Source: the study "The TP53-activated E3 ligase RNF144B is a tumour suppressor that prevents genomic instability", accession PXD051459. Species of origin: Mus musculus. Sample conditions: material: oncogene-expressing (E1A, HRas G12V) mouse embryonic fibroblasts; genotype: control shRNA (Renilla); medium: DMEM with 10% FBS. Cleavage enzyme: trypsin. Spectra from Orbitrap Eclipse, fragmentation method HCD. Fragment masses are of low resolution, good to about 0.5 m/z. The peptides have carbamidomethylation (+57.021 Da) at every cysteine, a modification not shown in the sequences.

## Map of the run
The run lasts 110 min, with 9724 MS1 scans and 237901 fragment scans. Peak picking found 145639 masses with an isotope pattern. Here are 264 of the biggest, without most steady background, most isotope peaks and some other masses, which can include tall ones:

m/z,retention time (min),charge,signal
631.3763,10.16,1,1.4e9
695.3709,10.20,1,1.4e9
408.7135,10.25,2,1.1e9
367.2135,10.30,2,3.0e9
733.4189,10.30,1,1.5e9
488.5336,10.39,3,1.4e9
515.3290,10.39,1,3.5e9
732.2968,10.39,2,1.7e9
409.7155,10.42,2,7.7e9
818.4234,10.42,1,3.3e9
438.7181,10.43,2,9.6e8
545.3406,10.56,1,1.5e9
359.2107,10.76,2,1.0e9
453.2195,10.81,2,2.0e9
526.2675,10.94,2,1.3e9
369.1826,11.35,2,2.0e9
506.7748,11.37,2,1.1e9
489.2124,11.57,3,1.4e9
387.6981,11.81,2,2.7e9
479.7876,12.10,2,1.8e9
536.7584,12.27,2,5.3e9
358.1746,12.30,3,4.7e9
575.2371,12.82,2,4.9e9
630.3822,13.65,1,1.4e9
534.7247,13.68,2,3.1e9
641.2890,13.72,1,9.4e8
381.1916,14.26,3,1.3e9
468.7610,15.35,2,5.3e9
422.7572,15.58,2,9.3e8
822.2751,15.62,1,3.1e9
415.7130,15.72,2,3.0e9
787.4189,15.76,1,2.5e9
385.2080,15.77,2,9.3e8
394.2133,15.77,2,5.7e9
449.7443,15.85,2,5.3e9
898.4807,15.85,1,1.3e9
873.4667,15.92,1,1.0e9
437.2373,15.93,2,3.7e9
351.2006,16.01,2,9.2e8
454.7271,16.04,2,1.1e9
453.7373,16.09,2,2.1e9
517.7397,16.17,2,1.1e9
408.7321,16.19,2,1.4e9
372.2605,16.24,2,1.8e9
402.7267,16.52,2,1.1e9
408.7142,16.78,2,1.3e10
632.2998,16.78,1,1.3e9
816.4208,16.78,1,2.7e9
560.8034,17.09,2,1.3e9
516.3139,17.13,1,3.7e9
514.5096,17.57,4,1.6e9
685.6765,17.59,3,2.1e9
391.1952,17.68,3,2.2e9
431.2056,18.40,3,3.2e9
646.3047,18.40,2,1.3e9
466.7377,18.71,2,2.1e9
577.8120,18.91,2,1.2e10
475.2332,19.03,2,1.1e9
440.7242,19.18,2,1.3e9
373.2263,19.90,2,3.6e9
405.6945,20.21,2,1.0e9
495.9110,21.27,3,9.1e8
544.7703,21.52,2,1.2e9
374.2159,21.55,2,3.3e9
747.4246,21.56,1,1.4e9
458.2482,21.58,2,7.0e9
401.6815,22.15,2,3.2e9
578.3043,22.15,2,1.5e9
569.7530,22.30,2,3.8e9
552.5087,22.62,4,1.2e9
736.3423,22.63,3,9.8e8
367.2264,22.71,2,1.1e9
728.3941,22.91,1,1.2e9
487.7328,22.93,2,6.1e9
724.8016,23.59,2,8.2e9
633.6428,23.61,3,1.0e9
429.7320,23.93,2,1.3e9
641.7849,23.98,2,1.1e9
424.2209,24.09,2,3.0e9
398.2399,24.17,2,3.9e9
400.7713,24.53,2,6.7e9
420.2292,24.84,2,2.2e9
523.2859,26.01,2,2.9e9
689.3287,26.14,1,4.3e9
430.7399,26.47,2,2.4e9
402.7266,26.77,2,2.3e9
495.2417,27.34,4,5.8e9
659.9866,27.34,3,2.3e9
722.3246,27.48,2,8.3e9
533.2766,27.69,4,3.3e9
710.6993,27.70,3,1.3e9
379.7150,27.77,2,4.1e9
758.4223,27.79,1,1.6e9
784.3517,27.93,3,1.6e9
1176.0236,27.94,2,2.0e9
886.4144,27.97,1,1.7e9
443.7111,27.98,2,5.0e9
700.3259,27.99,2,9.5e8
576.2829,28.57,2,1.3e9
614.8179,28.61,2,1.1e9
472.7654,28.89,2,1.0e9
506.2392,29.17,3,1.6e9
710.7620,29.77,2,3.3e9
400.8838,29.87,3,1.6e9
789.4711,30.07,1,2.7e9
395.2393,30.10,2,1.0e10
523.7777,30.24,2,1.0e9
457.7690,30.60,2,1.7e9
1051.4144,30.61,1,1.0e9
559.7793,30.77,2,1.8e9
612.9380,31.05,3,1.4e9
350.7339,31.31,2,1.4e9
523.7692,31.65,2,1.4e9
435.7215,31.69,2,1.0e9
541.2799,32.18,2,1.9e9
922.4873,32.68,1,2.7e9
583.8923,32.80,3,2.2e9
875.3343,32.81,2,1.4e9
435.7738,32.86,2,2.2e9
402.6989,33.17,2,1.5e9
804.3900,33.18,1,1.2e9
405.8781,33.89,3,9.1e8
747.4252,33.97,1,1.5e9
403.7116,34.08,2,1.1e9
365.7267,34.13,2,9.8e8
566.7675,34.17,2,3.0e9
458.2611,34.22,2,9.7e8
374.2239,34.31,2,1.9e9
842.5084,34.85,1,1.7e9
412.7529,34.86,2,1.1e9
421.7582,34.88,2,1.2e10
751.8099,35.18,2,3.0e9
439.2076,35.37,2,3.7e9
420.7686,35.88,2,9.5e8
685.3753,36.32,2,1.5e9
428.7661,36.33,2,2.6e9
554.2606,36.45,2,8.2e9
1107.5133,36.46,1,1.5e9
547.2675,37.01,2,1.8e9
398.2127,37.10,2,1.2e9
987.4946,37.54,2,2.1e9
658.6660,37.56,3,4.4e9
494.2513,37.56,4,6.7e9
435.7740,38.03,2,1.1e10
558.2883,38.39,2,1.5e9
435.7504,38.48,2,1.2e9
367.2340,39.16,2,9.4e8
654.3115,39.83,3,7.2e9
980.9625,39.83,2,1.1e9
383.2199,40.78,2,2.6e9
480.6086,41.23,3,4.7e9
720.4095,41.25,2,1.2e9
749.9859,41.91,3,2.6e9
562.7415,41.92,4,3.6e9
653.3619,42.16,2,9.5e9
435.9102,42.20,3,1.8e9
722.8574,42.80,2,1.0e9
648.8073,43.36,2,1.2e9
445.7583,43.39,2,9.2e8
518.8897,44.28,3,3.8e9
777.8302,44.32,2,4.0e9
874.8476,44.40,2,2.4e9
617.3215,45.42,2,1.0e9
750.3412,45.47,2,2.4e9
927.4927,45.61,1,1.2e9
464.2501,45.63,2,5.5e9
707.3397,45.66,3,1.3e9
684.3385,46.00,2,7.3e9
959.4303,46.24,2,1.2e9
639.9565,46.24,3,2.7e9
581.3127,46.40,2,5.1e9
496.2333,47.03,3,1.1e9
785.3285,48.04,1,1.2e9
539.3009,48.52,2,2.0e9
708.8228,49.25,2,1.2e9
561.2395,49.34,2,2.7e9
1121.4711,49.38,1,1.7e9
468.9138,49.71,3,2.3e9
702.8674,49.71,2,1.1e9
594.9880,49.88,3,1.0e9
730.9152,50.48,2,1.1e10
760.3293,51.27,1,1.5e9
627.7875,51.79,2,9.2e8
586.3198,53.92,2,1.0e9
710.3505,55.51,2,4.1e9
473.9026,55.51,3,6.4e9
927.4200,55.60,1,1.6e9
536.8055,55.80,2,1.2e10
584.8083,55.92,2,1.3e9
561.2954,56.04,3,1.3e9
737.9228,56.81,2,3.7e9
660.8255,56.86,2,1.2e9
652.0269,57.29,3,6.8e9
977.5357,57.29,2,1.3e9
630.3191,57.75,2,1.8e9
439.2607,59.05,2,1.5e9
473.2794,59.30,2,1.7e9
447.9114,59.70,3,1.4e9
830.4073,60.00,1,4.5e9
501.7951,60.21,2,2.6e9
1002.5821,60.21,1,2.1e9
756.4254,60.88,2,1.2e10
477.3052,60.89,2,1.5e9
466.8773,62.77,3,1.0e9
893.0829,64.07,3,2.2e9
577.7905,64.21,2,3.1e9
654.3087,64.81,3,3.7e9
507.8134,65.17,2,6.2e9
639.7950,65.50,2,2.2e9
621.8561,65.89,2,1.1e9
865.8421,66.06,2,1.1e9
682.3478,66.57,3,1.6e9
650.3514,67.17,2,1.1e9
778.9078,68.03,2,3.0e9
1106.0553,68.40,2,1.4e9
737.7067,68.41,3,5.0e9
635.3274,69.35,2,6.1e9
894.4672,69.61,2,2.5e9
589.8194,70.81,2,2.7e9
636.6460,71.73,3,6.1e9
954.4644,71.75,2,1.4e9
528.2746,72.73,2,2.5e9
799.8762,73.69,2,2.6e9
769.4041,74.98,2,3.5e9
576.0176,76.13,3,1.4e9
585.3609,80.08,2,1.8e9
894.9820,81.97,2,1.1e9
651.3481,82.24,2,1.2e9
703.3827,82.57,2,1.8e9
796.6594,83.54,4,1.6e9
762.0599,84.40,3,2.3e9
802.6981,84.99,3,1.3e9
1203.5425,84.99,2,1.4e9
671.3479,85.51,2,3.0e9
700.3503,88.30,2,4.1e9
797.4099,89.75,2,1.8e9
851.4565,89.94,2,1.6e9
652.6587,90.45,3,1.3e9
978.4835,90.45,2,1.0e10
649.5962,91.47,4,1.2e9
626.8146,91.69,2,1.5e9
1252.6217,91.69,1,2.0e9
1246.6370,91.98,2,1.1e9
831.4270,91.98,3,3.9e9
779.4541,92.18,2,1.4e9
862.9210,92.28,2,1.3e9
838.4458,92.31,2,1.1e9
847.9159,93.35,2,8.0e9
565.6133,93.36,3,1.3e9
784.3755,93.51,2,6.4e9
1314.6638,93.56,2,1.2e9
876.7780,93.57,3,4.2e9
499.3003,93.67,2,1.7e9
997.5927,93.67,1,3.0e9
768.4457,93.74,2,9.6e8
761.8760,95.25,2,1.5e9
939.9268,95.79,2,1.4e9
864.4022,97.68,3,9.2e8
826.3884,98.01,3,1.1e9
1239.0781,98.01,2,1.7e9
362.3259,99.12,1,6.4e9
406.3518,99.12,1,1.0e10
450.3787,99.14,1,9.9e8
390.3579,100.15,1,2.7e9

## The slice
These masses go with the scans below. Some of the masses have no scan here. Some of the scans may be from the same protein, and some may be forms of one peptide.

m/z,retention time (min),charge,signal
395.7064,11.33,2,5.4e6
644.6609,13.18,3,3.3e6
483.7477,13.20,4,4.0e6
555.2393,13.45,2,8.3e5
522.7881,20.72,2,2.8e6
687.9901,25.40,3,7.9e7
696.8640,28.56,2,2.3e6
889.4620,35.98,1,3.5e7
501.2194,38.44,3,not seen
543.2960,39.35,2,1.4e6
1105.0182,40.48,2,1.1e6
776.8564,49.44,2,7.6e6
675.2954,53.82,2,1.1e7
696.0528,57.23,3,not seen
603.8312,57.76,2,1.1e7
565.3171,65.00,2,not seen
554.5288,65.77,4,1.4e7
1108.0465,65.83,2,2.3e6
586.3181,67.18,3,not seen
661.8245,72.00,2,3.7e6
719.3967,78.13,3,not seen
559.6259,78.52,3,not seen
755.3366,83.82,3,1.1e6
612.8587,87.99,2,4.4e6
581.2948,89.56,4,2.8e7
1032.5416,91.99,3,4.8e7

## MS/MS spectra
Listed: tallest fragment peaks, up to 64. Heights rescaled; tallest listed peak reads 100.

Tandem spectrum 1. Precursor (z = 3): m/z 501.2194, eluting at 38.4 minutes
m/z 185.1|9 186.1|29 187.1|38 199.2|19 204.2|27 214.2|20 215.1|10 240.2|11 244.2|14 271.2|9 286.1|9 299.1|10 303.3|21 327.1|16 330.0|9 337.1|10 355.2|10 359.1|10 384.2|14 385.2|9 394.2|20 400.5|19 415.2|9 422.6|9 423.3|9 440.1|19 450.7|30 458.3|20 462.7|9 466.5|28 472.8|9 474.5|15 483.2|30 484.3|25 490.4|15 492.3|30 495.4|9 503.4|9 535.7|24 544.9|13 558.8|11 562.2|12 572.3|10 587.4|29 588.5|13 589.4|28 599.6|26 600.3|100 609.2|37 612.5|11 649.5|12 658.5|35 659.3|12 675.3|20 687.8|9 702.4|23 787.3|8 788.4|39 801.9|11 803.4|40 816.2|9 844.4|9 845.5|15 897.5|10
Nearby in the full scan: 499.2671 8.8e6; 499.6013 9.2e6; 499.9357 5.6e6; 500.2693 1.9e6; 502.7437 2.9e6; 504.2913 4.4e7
Shortlist:
1. MGNT(+79.97)SSERAALER (uncertain, 60%)
2. MGNTS(+79.97)SERAALER (outside chance, 10%)
3. MGNTSS(+79.97)ERAALER (outside chance, 5%)
4. none of these (outside chance, 25%)
Positional isomers that this scan does not fully resolve.
From: 5'-AMP-activated protein kinase subunit beta-1 (Prkab1, Q9R078), if the peptide is right
Ions assigned (best match):
y8++	466.5
b3 +MGN	303.3
b6 +T(+79.97)SS	658.5
b6++	330.0
b7 +E	787.3
b7++	394.2
b8-H3PO4	845.5
b6 isotope	659.3

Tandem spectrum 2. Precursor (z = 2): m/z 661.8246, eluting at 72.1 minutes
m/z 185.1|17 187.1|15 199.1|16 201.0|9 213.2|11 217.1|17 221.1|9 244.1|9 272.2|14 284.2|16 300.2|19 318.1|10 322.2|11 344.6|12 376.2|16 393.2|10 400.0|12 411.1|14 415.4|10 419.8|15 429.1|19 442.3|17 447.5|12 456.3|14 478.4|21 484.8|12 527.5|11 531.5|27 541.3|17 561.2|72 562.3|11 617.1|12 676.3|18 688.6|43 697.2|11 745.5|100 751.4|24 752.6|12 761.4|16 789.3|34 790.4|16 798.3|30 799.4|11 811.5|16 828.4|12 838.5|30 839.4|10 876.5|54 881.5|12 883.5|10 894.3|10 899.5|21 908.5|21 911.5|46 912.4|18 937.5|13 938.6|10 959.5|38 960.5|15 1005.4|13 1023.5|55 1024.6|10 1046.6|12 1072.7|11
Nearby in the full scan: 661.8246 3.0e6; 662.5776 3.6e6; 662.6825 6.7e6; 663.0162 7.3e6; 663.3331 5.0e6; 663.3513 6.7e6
Shortlist:
1. ETSEMGPLGVFR (secure, 99%)
From: DLG associated protein 5 (Dlgap5, A0A0R4J0G7)
Ions assigned:
y2 +FR	322.2
y4 +GV	478.4
y6 +PL	688.6
y7 +G	745.5
y8 +M	876.5
y9 +E	1005.4
b3 +ETS	318.1
b2-H2O	213.2
b3-H2O	300.2
b4-H2O	429.1

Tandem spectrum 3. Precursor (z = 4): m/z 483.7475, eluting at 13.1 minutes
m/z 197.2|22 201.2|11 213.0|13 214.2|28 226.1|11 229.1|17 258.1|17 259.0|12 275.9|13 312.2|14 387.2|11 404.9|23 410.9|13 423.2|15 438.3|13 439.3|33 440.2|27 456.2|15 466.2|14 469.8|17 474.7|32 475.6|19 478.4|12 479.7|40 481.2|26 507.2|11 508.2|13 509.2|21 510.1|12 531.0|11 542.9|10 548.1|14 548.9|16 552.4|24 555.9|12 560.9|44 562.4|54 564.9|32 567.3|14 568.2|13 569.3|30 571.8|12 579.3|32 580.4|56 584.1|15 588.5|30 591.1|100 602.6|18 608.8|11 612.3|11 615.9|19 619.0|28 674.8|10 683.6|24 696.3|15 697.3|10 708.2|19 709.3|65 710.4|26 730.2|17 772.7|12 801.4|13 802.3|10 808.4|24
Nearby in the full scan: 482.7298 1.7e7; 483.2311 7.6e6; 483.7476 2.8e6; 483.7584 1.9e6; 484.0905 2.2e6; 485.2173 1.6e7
Shortlist:
1. GRPQQEVQAHAAAPENTK (secure, 98%)
From: DLG associated protein 5 (Dlgap5, A0A0R4J0G7)
Ions assigned:
y5	588.5
y8 +AAA	801.4
y9++ +H	469.8
y11++ +QA	569.3
y12++ +V	619.0
y13++ +E	683.6
b2 +GR	214.2
b4 +PQ	439.3
b5 +Q	567.3
b6 +E	696.3
b16+++	562.4

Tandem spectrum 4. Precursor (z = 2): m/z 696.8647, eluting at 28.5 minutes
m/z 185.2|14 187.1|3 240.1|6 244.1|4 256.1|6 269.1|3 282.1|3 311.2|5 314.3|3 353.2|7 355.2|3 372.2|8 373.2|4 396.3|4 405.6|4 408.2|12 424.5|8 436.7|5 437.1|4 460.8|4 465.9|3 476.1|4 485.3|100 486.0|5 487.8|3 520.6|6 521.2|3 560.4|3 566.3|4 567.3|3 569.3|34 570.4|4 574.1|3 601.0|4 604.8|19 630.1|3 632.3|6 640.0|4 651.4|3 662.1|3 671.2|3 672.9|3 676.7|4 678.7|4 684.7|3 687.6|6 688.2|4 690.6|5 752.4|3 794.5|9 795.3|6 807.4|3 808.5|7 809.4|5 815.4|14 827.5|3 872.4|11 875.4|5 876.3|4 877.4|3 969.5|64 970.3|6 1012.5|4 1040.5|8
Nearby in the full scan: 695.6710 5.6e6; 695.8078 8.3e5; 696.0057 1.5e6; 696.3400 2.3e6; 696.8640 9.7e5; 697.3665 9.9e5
Shortlist:
1. LAAPAPGPGSGSTGPR (secure, 99%)
From: Protein phosphatase 1 regulatory subunit 14B (Ppp1r14b, Q62084)
Ions assigned:
y9	815.4
y9++	408.2
y10 +G	872.4
y11 +P	969.5
y11++	485.3
y12 +A	1040.5
y13++ +P	569.3
y14++ +A	604.8
b2 +LA	185.2
b3 +A	256.1
b4 +P	353.2
b5 +A	424.5
y3-H2O	311.2
a5	396.3
y11 isotope	970.3

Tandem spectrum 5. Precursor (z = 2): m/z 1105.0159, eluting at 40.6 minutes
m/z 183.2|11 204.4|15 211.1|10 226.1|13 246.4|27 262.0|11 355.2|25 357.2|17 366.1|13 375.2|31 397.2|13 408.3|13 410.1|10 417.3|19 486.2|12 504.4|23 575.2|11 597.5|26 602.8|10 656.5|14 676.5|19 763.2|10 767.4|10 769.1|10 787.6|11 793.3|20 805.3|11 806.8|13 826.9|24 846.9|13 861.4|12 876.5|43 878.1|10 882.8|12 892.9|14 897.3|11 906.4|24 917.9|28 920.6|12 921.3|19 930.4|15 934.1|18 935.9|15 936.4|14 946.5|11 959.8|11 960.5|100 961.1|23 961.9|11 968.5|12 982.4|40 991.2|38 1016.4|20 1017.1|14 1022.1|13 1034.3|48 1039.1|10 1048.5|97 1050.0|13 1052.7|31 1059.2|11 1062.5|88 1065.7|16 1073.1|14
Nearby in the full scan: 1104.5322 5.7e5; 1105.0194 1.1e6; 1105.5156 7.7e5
Shortlist:
1. LPQEEGDHQIADAETAEEVK (secure, 99%)
From: Condensin complex subunit 1 (Ncapd2, Q8K2Z4)
Ions assigned:
y2 +VK	246.4
y3 +E	375.2
y4 +E	504.4
y5 +A	575.2
y6 +T	676.5
y7 +E	805.3
y8 +A	876.5
y10 +AD	1062.5
y17++	935.9
y19++ +PQ	1048.5
b2 +LP	211.1
b5 +QEE	597.5
b8 +GDH	906.4
b9 +Q	1034.3
b18++	982.4
b9-H2O	1016.4
a2	183.2
y18-H2O++ or y9	991.2

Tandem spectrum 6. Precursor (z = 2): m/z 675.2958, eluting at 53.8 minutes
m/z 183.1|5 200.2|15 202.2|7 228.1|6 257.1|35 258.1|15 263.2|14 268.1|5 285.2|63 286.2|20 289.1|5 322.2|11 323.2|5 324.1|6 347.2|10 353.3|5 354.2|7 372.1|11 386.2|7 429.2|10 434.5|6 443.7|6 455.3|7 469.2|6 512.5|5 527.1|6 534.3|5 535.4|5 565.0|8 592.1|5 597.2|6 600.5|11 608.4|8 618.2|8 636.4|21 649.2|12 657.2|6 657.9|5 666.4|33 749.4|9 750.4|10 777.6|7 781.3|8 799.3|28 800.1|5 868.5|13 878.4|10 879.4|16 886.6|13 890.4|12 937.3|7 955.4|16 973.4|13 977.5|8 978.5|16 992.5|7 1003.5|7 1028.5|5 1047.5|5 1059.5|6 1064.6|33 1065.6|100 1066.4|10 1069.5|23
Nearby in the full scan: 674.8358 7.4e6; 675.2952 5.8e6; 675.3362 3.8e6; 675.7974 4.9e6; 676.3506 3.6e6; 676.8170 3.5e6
Shortlist:
1. FHSTYYSSNLM (secure, 99%)
From: Insulin-degrading enzyme (Ide, Q9JHR7)
Ions assigned:
y2 +LM	263.2
y8	978.5
y9 +S	1065.6
b2 +FH	285.2
b3 +S	372.1
b5 +TY	636.4
b6 +Y	799.3
b7 +S	886.6
b8 +S	973.4
y5-NH3	534.3
y9-H2O	1047.5
b3-H2O	354.2
b4-H2O	455.3
b5-H2O	618.2
b6-H2O	781.3
b7-H2O	868.5
b8-H2O	955.4
b9-H2O	1069.5
a2	257.1
a9	1059.5
p-H2O++	666.4
y9 isotope	1066.4

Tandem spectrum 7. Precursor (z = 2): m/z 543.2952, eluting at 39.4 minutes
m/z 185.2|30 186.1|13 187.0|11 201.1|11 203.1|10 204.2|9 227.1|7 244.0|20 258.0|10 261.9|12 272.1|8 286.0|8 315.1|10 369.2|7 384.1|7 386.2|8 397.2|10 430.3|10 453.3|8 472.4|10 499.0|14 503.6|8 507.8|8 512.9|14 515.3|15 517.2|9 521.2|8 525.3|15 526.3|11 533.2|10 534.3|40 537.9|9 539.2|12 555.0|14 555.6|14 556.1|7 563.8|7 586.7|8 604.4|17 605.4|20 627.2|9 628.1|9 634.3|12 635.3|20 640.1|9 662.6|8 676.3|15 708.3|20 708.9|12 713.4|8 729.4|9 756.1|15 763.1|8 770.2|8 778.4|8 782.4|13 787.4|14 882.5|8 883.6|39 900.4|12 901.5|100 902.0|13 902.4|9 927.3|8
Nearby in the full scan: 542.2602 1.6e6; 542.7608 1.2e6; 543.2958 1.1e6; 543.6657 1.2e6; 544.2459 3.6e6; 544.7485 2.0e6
Shortlist:
1. AIGDTLEAAPK (secure, 99%)
From: Ubiquitin carboxyl-terminal hydrolase 1 (Usp1, Q8BJQ2)
Ions assigned:
y4	386.2
y5 +E	515.3
y7 +TL	729.4
y9 +GD	901.5
y10++ +I	507.8
b2 +AI	185.2
y2-NH3	227.1
y4-NH3	369.2
y3 or y6++	315.1
p-H2O++	534.3

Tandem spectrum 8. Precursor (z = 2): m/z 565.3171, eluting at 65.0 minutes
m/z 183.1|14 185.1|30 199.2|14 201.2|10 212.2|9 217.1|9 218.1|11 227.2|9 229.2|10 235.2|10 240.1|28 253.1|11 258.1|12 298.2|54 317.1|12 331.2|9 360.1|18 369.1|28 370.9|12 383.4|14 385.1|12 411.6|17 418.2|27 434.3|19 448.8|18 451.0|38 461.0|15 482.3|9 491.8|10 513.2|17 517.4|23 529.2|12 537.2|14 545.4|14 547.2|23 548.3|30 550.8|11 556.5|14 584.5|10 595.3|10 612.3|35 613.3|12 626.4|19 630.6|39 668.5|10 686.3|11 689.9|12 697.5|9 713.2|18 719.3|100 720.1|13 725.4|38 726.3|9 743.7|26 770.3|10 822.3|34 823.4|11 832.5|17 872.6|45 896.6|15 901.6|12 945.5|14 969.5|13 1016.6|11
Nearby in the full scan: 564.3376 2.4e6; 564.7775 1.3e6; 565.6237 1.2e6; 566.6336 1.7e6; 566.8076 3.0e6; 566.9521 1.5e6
Shortlist:
1. LALLPSDCLK (secure, 98%)
From: Kelch-like protein 25 (Klhl25, Q8R2P1)
Ions assigned:
y6	719.3
y7 +L	832.5
y8 +L	945.5
y9 +A	1016.6
b2 +LA	185.1
b3 +L	298.2
p-H2O++	556.5

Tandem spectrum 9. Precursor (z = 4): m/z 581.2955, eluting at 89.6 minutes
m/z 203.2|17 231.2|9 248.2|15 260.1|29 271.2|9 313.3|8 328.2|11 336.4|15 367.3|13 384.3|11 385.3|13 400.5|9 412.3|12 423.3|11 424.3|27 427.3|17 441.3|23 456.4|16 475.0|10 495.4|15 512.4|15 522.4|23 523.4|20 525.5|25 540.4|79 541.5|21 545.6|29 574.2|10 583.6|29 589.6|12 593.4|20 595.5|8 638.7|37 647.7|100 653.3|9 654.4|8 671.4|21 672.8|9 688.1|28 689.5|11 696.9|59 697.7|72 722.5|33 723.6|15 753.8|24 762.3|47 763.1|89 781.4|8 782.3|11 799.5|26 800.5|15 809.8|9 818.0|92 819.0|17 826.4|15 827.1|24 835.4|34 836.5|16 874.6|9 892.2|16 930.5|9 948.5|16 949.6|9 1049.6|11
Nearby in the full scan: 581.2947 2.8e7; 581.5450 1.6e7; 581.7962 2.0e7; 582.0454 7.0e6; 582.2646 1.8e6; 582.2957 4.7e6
Shortlist:
1. QAALGVMQMVEDTLIEHAHTK (secure, 99%)
From: Insulin-degrading enzyme (Ide, Q9JHR7)
Ions assigned:
y2 +TK	248.2
y3 +H	385.3
y4 +A	456.4
y5 +H	593.4
y6 +E	722.5
y7 +I	835.4
y8 +L	948.5
y8++	475.0
y9 +T	1049.6
y9++	525.5
y11++ +ED	647.7
y12++ +V	696.9
y13++ +M	762.3
y14++ +Q	826.4
y15++ +M	892.2
b3 +QAA	271.2
b4 +L	384.3
b5 +G	441.3
b6 +V	540.4
b7 +M	671.4
b8 +Q	799.5
b9 +M	930.5
y2-NH3	231.2
b5-H2O	423.3
b5-NH3	424.3
b6-H2O	522.4
b8-H2O	781.4
a6	512.4
b4-NH3 or y3-H2O	367.3
b13++ or y12-H2O++	688.1
b6 isotope	541.5
y6 isotope	723.6
b8 isotope	800.5
y7 isotope	836.5
y8 isotope	949.6

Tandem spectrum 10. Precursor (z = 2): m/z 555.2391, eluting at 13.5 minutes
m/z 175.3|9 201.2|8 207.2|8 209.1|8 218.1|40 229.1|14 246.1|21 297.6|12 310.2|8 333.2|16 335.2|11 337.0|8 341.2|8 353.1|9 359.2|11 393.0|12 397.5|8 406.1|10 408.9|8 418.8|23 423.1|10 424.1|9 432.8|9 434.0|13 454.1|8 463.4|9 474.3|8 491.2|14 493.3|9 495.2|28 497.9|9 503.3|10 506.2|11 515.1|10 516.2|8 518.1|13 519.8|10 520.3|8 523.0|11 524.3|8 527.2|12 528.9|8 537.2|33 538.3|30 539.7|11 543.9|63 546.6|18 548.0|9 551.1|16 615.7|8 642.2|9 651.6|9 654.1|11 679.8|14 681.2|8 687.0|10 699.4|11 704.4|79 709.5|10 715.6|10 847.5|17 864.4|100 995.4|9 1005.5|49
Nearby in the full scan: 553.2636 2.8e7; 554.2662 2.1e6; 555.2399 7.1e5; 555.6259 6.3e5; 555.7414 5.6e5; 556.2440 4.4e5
Shortlist:
1. NMCGENASVK (secure, 99%)
From: Phosphatidylinositol 4-phosphate 3-kinase C2 domain-containing subunit alpha (Pik3c2a, Q61194)
Ions assigned:
y3 +SVK	333.2
y7	704.4
y8 +C	864.4
y8++	432.8
y9 +M	995.4
b3 +NMC	406.1
a2	218.1
b2-NH3 or y2-NH3	229.1
y2 or b2	246.1

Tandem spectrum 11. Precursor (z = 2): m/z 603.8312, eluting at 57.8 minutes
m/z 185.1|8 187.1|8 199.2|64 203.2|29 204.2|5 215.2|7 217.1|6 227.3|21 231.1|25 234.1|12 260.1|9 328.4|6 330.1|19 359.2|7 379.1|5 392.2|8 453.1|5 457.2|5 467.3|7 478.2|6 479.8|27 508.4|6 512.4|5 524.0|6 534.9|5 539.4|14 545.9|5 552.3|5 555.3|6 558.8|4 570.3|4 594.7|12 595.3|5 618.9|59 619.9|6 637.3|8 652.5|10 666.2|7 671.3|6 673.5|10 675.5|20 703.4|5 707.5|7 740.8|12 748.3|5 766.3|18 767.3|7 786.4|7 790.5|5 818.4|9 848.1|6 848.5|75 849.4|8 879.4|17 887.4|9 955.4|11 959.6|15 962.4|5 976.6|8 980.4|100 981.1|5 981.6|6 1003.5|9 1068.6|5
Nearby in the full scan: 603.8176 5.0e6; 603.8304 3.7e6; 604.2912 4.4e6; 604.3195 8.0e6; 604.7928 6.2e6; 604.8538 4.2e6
Shortlist:
1. VMQPVLFTSGK (secure, 99%)
From: DLG associated protein 5 (Dlgap5, A0A0R4J0G7)
Ions assigned:
y4	392.2
y5 +F	539.4
y6 +L	652.5
y8 +PV	848.5
y9 +Q	976.6
b2 +VM	231.1
b3 +Q	359.2
b5 +PV	555.3
b9	1003.5
y2-NH3	187.1
y9-NH3	959.6
y9-H2O++	479.8
a2	203.2
p-H2O++	594.7
y8 isotope	849.4

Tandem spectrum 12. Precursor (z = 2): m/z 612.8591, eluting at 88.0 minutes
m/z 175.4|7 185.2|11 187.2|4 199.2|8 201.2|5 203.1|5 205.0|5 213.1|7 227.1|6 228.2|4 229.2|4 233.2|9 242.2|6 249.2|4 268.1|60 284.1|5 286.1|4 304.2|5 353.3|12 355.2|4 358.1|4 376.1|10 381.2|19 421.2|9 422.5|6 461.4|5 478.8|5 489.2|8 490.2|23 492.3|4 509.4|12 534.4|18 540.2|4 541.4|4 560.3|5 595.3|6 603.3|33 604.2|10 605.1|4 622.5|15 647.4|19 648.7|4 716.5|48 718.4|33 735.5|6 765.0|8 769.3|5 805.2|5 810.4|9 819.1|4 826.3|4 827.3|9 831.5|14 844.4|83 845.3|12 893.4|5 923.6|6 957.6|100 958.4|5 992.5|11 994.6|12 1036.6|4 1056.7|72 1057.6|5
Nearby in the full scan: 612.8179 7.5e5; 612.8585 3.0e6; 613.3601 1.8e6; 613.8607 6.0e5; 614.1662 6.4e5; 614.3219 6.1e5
Shortlist:
1. PAVIQLLWER (secure, 99%)
From: Condensin complex subunit 1 (Ncapd2, Q8K2Z4)
Ions assigned:
y2 +ER	304.2
y3 +W	490.2
y4 +L	603.3
y5 +L	716.5
y6 +Q	844.4
y7 +I	957.6
y8 +V	1056.7
b3 +PAV	268.1
b4 +I	381.2
b5 +Q	509.4
b6 +L	622.5
b7 +L	735.5
b5-NH3	492.3
a4	353.3
y4 isotope	604.2
y6 isotope	845.3
y7 isotope	958.4
y8 isotope	1057.6

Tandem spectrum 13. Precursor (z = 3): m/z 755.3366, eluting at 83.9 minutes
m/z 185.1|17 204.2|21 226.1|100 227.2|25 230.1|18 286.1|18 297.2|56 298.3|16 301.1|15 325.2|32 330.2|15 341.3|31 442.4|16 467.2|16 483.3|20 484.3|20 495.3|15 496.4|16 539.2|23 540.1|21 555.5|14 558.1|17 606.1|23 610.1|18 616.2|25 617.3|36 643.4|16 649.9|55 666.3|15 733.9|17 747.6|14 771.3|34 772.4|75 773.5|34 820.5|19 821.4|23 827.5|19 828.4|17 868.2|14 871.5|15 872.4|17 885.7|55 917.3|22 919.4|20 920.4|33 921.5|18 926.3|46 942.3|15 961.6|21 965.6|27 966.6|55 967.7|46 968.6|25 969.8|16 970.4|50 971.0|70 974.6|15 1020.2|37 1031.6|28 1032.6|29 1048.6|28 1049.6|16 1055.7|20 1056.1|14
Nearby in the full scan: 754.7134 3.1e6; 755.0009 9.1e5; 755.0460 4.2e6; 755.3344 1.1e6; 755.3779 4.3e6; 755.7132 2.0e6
Shortlist: no peptide assigned

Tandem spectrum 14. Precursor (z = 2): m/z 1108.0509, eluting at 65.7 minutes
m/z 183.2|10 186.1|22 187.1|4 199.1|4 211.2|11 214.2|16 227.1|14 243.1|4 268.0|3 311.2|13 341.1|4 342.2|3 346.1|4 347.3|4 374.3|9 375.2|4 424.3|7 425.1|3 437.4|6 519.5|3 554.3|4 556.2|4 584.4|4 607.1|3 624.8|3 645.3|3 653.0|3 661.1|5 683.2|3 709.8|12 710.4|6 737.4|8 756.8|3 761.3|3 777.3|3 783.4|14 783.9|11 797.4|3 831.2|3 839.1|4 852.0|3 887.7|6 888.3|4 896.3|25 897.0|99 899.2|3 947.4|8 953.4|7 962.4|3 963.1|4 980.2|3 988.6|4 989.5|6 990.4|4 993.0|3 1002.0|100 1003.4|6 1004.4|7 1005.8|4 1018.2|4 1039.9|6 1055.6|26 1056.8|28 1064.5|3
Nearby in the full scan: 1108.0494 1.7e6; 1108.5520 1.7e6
Shortlist:
1. NVPLPEFPEHPFQEEHLR (secure, 99%)
From: Insulin-degrading enzyme (Ide, Q9JHR7)
Ions assigned:
y4	554.3
y8	1055.6
y11++ +PEH	709.8
y12++ +F	783.4
b2 +NV	214.2
b3 +P	311.2
b4 +L	424.3
b7 +PEF	797.4
a2	186.1
y14++ or b15++	896.3

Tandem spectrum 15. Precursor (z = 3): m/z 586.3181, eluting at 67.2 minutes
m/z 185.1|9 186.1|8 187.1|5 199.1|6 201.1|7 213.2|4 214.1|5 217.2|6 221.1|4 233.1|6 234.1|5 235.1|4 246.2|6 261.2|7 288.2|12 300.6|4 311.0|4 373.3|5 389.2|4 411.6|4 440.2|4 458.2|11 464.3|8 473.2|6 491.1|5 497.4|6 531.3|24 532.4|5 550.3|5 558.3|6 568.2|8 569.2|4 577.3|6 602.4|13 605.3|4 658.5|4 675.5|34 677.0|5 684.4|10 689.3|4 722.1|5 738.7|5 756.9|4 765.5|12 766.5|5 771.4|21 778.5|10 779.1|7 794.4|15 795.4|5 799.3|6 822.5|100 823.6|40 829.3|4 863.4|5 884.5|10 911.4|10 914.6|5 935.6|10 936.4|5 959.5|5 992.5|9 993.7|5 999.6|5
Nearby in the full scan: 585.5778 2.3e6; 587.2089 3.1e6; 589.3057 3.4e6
Shortlist:
1. RFLGSGGFIGYAPSLSK (secure, 99%)
From: Procollagen-lysine,2-oxoglutarate 5-dioxygenase 1 (Plod1, Q9R0E2)
Ions assigned:
y5	531.3
y6 +A	602.4
y7 +Y	765.5
b7	675.5
b10 +FIG	992.5
y2-NH3	217.2
y8 or b8	822.5
y9 or b9	935.6
y5 isotope	532.4
y7 isotope	766.5
b10 isotope	993.7

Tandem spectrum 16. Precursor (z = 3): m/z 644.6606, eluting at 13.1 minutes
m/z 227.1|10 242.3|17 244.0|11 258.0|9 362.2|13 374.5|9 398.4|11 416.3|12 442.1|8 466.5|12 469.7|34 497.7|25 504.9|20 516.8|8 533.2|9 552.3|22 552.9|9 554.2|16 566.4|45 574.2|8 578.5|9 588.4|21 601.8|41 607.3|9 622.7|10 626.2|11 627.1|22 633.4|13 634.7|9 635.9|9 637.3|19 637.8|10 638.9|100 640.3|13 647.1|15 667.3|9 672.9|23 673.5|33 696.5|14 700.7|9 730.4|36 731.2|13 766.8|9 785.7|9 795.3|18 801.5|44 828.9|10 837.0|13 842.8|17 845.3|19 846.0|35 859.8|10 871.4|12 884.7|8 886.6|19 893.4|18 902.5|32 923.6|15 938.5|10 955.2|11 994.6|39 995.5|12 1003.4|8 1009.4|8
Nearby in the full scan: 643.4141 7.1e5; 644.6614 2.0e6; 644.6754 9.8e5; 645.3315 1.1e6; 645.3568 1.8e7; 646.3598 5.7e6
Same neutral mass as scan 3, at another charge and at about the same time. Recurring here: that scan's b6, y5, y8 and y9++.
Shortlist:
1. GRPQQEVQAHAAAPENTK (secure, 99%)
From: DLG associated protein 5 (Dlgap5, A0A0R4J0G7)
Ions assigned:
y3 +NTK	362.2
y5 +PE	588.4
y7 +AA	730.4
y8 +A	801.5
y9 +H	938.5
y9++	469.7
y10 +A	1009.4
b6	696.5
b7++ +V	398.4
b8 +Q	923.6
b9 +A	994.6
b10++ +H	566.4
b11++ +A	601.8
b12++ +A	637.3
b13++ +A	672.9
b17++	893.4
p-H2O+++	638.9
y7 isotope	731.2
b9 isotope	995.5

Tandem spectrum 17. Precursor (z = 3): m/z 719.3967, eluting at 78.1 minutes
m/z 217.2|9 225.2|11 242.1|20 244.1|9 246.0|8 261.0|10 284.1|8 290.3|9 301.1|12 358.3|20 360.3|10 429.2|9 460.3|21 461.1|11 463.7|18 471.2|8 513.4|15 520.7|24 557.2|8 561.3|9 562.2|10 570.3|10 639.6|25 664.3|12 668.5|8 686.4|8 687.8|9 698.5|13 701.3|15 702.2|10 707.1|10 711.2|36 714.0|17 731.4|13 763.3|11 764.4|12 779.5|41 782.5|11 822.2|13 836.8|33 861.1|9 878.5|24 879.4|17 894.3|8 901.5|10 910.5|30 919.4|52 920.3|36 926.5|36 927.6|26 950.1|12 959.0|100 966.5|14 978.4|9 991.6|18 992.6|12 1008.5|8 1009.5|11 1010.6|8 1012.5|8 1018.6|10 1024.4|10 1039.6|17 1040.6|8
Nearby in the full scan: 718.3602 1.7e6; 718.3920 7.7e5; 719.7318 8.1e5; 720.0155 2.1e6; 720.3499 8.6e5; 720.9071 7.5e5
Shortlist:
1. IRLPPGEYIVVPSTFEPNK (secure, 99%)
From: Calpain-1 catalytic subunit (Capn1, O35350)
Ions assigned:
y2 +NK	261.0
y3 +P	358.3
y7	822.2
y8 +P	919.4
y8++	460.3
y9 +V	1018.6
b7	763.3
b8 +Y	926.5
b8++	463.7
b9 +I	1039.6
b13++	711.2
y8-H2O	901.5
a2	242.1
y2-NH3 or y4++	244.1
y8 isotope	920.3
b8 isotope	927.6
b9 isotope	1040.6

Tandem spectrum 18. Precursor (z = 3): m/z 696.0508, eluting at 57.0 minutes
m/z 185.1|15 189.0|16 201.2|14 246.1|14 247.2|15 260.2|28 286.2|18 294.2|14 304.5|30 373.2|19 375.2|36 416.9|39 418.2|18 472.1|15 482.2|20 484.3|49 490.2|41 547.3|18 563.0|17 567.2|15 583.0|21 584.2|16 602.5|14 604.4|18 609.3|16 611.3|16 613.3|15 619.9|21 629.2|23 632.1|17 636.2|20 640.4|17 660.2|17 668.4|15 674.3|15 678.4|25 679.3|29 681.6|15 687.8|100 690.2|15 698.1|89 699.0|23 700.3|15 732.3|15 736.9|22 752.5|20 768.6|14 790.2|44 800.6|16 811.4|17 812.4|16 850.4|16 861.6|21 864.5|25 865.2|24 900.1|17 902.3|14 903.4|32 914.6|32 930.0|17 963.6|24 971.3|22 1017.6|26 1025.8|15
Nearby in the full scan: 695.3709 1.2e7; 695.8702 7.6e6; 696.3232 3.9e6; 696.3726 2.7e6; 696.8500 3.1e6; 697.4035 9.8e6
Shortlist:
1. HRN(+0.98)GGLITLEELHQQVLK (probable, 90%)
From: Vacuolar-sorting protein SNF8 (Snf8, Q9CZ28)
Ions assigned:
y2 +LK	260.2
y6	752.5
y12+++	484.3
b2 +HR	294.2
b6	636.2
b8 +IT	850.4
b9 +L	963.6
b9++	482.2
b11++ +EE	611.3
b14++ +LHQ	800.6
b15++ +Q	864.5
b7++ or y9+++	375.2
p-H2O+++	690.2

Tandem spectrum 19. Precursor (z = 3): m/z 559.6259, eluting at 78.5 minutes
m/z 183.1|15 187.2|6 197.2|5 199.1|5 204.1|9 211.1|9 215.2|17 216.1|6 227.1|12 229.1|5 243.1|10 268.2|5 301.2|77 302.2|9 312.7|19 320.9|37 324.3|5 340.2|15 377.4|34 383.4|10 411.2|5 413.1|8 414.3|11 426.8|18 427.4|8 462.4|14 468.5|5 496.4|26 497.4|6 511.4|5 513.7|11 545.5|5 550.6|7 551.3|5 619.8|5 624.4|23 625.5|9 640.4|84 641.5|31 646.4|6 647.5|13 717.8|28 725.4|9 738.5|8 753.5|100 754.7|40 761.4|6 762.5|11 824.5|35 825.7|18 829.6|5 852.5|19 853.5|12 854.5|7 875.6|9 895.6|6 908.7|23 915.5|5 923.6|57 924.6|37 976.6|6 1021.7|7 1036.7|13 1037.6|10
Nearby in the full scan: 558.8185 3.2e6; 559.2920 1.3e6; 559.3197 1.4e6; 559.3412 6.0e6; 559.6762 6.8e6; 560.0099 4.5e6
Shortlist: unknown

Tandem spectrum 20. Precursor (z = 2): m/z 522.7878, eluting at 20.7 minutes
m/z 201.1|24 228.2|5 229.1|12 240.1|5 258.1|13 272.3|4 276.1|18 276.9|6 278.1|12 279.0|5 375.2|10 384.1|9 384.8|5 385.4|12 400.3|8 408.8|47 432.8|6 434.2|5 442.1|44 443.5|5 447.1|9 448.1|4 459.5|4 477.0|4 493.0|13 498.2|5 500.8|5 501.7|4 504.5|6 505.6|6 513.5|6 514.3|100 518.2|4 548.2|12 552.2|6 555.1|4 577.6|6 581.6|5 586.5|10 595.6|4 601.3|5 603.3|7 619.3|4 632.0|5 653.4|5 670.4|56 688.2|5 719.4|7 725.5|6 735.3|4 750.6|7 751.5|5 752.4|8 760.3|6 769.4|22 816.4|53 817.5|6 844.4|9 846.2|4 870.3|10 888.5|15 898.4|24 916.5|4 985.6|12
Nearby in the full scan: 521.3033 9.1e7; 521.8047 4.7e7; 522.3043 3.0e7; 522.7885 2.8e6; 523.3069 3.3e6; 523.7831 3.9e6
Shortlist:
1. RAVDIDVEK (secure, 99%)
From: Phosphatidylinositol 4-phosphate 3-kinase C2 domain-containing subunit alpha (Pik3c2a, Q61194)
Ions assigned:
y2 +EK	276.1
y3 +V	375.2
y5 +ID	603.3
y8 +AVD	888.5
b2 +RA	228.2
b4 +VD	442.1
b6 +ID	670.4
b7 +V	769.4
b7++	385.4
b8 +E	898.4
y2-H2O	258.1
y7-H2O++	400.3
b6-NH3	653.4
b7-NH3	752.4

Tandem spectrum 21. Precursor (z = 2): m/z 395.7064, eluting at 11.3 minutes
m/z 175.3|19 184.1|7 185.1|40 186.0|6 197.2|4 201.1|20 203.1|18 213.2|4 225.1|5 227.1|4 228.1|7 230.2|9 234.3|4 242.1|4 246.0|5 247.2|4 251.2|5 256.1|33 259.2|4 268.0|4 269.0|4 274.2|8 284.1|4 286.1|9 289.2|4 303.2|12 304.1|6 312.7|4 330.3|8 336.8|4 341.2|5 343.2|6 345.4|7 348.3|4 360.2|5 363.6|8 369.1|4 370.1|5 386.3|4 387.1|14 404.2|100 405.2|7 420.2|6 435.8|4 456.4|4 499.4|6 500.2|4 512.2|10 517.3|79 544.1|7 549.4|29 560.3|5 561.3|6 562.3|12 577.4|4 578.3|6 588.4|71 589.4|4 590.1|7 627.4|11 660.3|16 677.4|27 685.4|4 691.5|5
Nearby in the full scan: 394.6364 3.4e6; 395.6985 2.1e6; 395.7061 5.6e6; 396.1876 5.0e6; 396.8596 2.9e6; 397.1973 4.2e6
Shortlist:
1. DSAITQR (secure, 99%)
From: tRNA N6-adenosine threonylcarbamoyltransferase (Osgep, Q8BWU5)
Ions assigned:
y2 +QR	303.2
y3 +T	404.2
y4 +I	517.3
y5 +A	588.4
b2 +DS	203.1
b3 +A	274.2
y3-H2O	386.3
y4-H2O	499.4
b2-H2O	185.1
b3-H2O	256.1
y3 isotope	405.2
y5 isotope	589.4

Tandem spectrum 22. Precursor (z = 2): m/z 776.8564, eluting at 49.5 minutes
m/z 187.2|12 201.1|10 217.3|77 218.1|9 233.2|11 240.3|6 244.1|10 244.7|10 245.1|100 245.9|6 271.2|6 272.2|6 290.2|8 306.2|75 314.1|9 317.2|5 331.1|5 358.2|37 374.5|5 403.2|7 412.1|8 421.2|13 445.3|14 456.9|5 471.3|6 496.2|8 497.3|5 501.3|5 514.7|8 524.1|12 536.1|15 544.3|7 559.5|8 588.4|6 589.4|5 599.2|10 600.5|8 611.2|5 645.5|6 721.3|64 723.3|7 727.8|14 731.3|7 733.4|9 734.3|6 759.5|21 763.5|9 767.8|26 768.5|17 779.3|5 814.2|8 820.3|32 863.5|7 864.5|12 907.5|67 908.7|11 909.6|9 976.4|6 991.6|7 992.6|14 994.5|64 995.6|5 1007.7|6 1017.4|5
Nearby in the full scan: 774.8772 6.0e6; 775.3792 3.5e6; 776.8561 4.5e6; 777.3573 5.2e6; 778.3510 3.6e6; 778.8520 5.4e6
Shortlist:
1. PFLSNSSVGQDDMR (secure, 99%)
From: SH3 and PX domain-containing protein 2B (Sh3pxd2b, A2AAY5)
Ions assigned:
y2 +MR	306.2
y3 +D	421.2
y4 +D	536.1
y6 +GQ	721.3
y7 +V	820.3
y8 +S	907.5
y9 +S	994.5
b2 +PF	245.1
b3 +L	358.2
b4 +S	445.3
b7 +NSS	733.4
y3-H2O	403.2
y9-H2O	976.4
a2	217.3
p-H2O++	767.8
y9 isotope	995.6

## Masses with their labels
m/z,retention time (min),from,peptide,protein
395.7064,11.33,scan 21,DSAITQR,Osgep
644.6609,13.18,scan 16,GRPQQEVQAHAAAPENTK,Dlgap5
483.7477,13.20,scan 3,GRPQQEVQAHAAAPENTK,Dlgap5
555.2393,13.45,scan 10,NMCGENASVK,Pik3c2a
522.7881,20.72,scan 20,RAVDIDVEK,Pik3c2a
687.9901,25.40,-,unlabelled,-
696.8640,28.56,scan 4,LAAPAPGPGSGSTGPR,Ppp1r14b
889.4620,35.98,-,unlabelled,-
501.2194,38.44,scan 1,MGNT(+79.97)SSERAALER (uncertain),"Prkab1, if the peptide is right"
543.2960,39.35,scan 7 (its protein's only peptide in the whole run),AIGDTLEAAPK,Usp1 (rests on one peptide)
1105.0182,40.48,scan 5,LPQEEGDHQIADAETAEEVK,Ncapd2
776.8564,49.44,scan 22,PFLSNSSVGQDDMR,Sh3pxd2b
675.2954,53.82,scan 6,FHSTYYSSNLM,Ide
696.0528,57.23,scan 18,HRN(+0.98)GGLITLEELHQQVLK,Snf8
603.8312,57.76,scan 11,VMQPVLFTSGK,Dlgap5
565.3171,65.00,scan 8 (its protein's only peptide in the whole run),LALLPSDCLK,Klhl25 (rests on one peptide)
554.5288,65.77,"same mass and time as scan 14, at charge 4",NVPLPEFPEHPFQEEHLR,Ide
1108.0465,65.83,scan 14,NVPLPEFPEHPFQEEHLR,Ide
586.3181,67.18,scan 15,RFLGSGGFIGYAPSLSK,Plod1
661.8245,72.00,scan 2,ETSEMGPLGVFR,Dlgap5
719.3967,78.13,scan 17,IRLPPGEYIVVPSTFEPNK,Capn1
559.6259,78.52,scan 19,unlabelled,-
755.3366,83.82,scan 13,unlabelled,-
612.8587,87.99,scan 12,PAVIQLLWER,Ncapd2
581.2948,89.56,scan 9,QAALGVMQMVEDTLIEHAHTK,Ide
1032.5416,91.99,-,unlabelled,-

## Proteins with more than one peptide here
- Scans 2, 3, 11 and 16: 3 peptides of DLG associated protein 5 (Dlgap5, A0A0R4J0G7). These scans cover residues 193-203, 276-287 and 565-582 of its 808 residues.
- Scans 5 and 12: 2 peptides of Condensin complex subunit 1 (Ncapd2, Q8K2Z4). These scans cover residues 496-515 and 740-749 of its 1392 residues.
- Scans 6, 9 and 14: 3 peptides of Insulin-degrading enzyme (Ide, Q9JHR7). These scans cover residues 244-254, 282-299 and 736-756 of its 1019 residues.
- Scans 10 and 20: 2 peptides of Phosphatidylinositol 4-phosphate 3-kinase C2 domain-containing subunit alpha (Pik3c2a, Q61194). These scans cover residues 86-94 and 417-426 of its 1686 residues.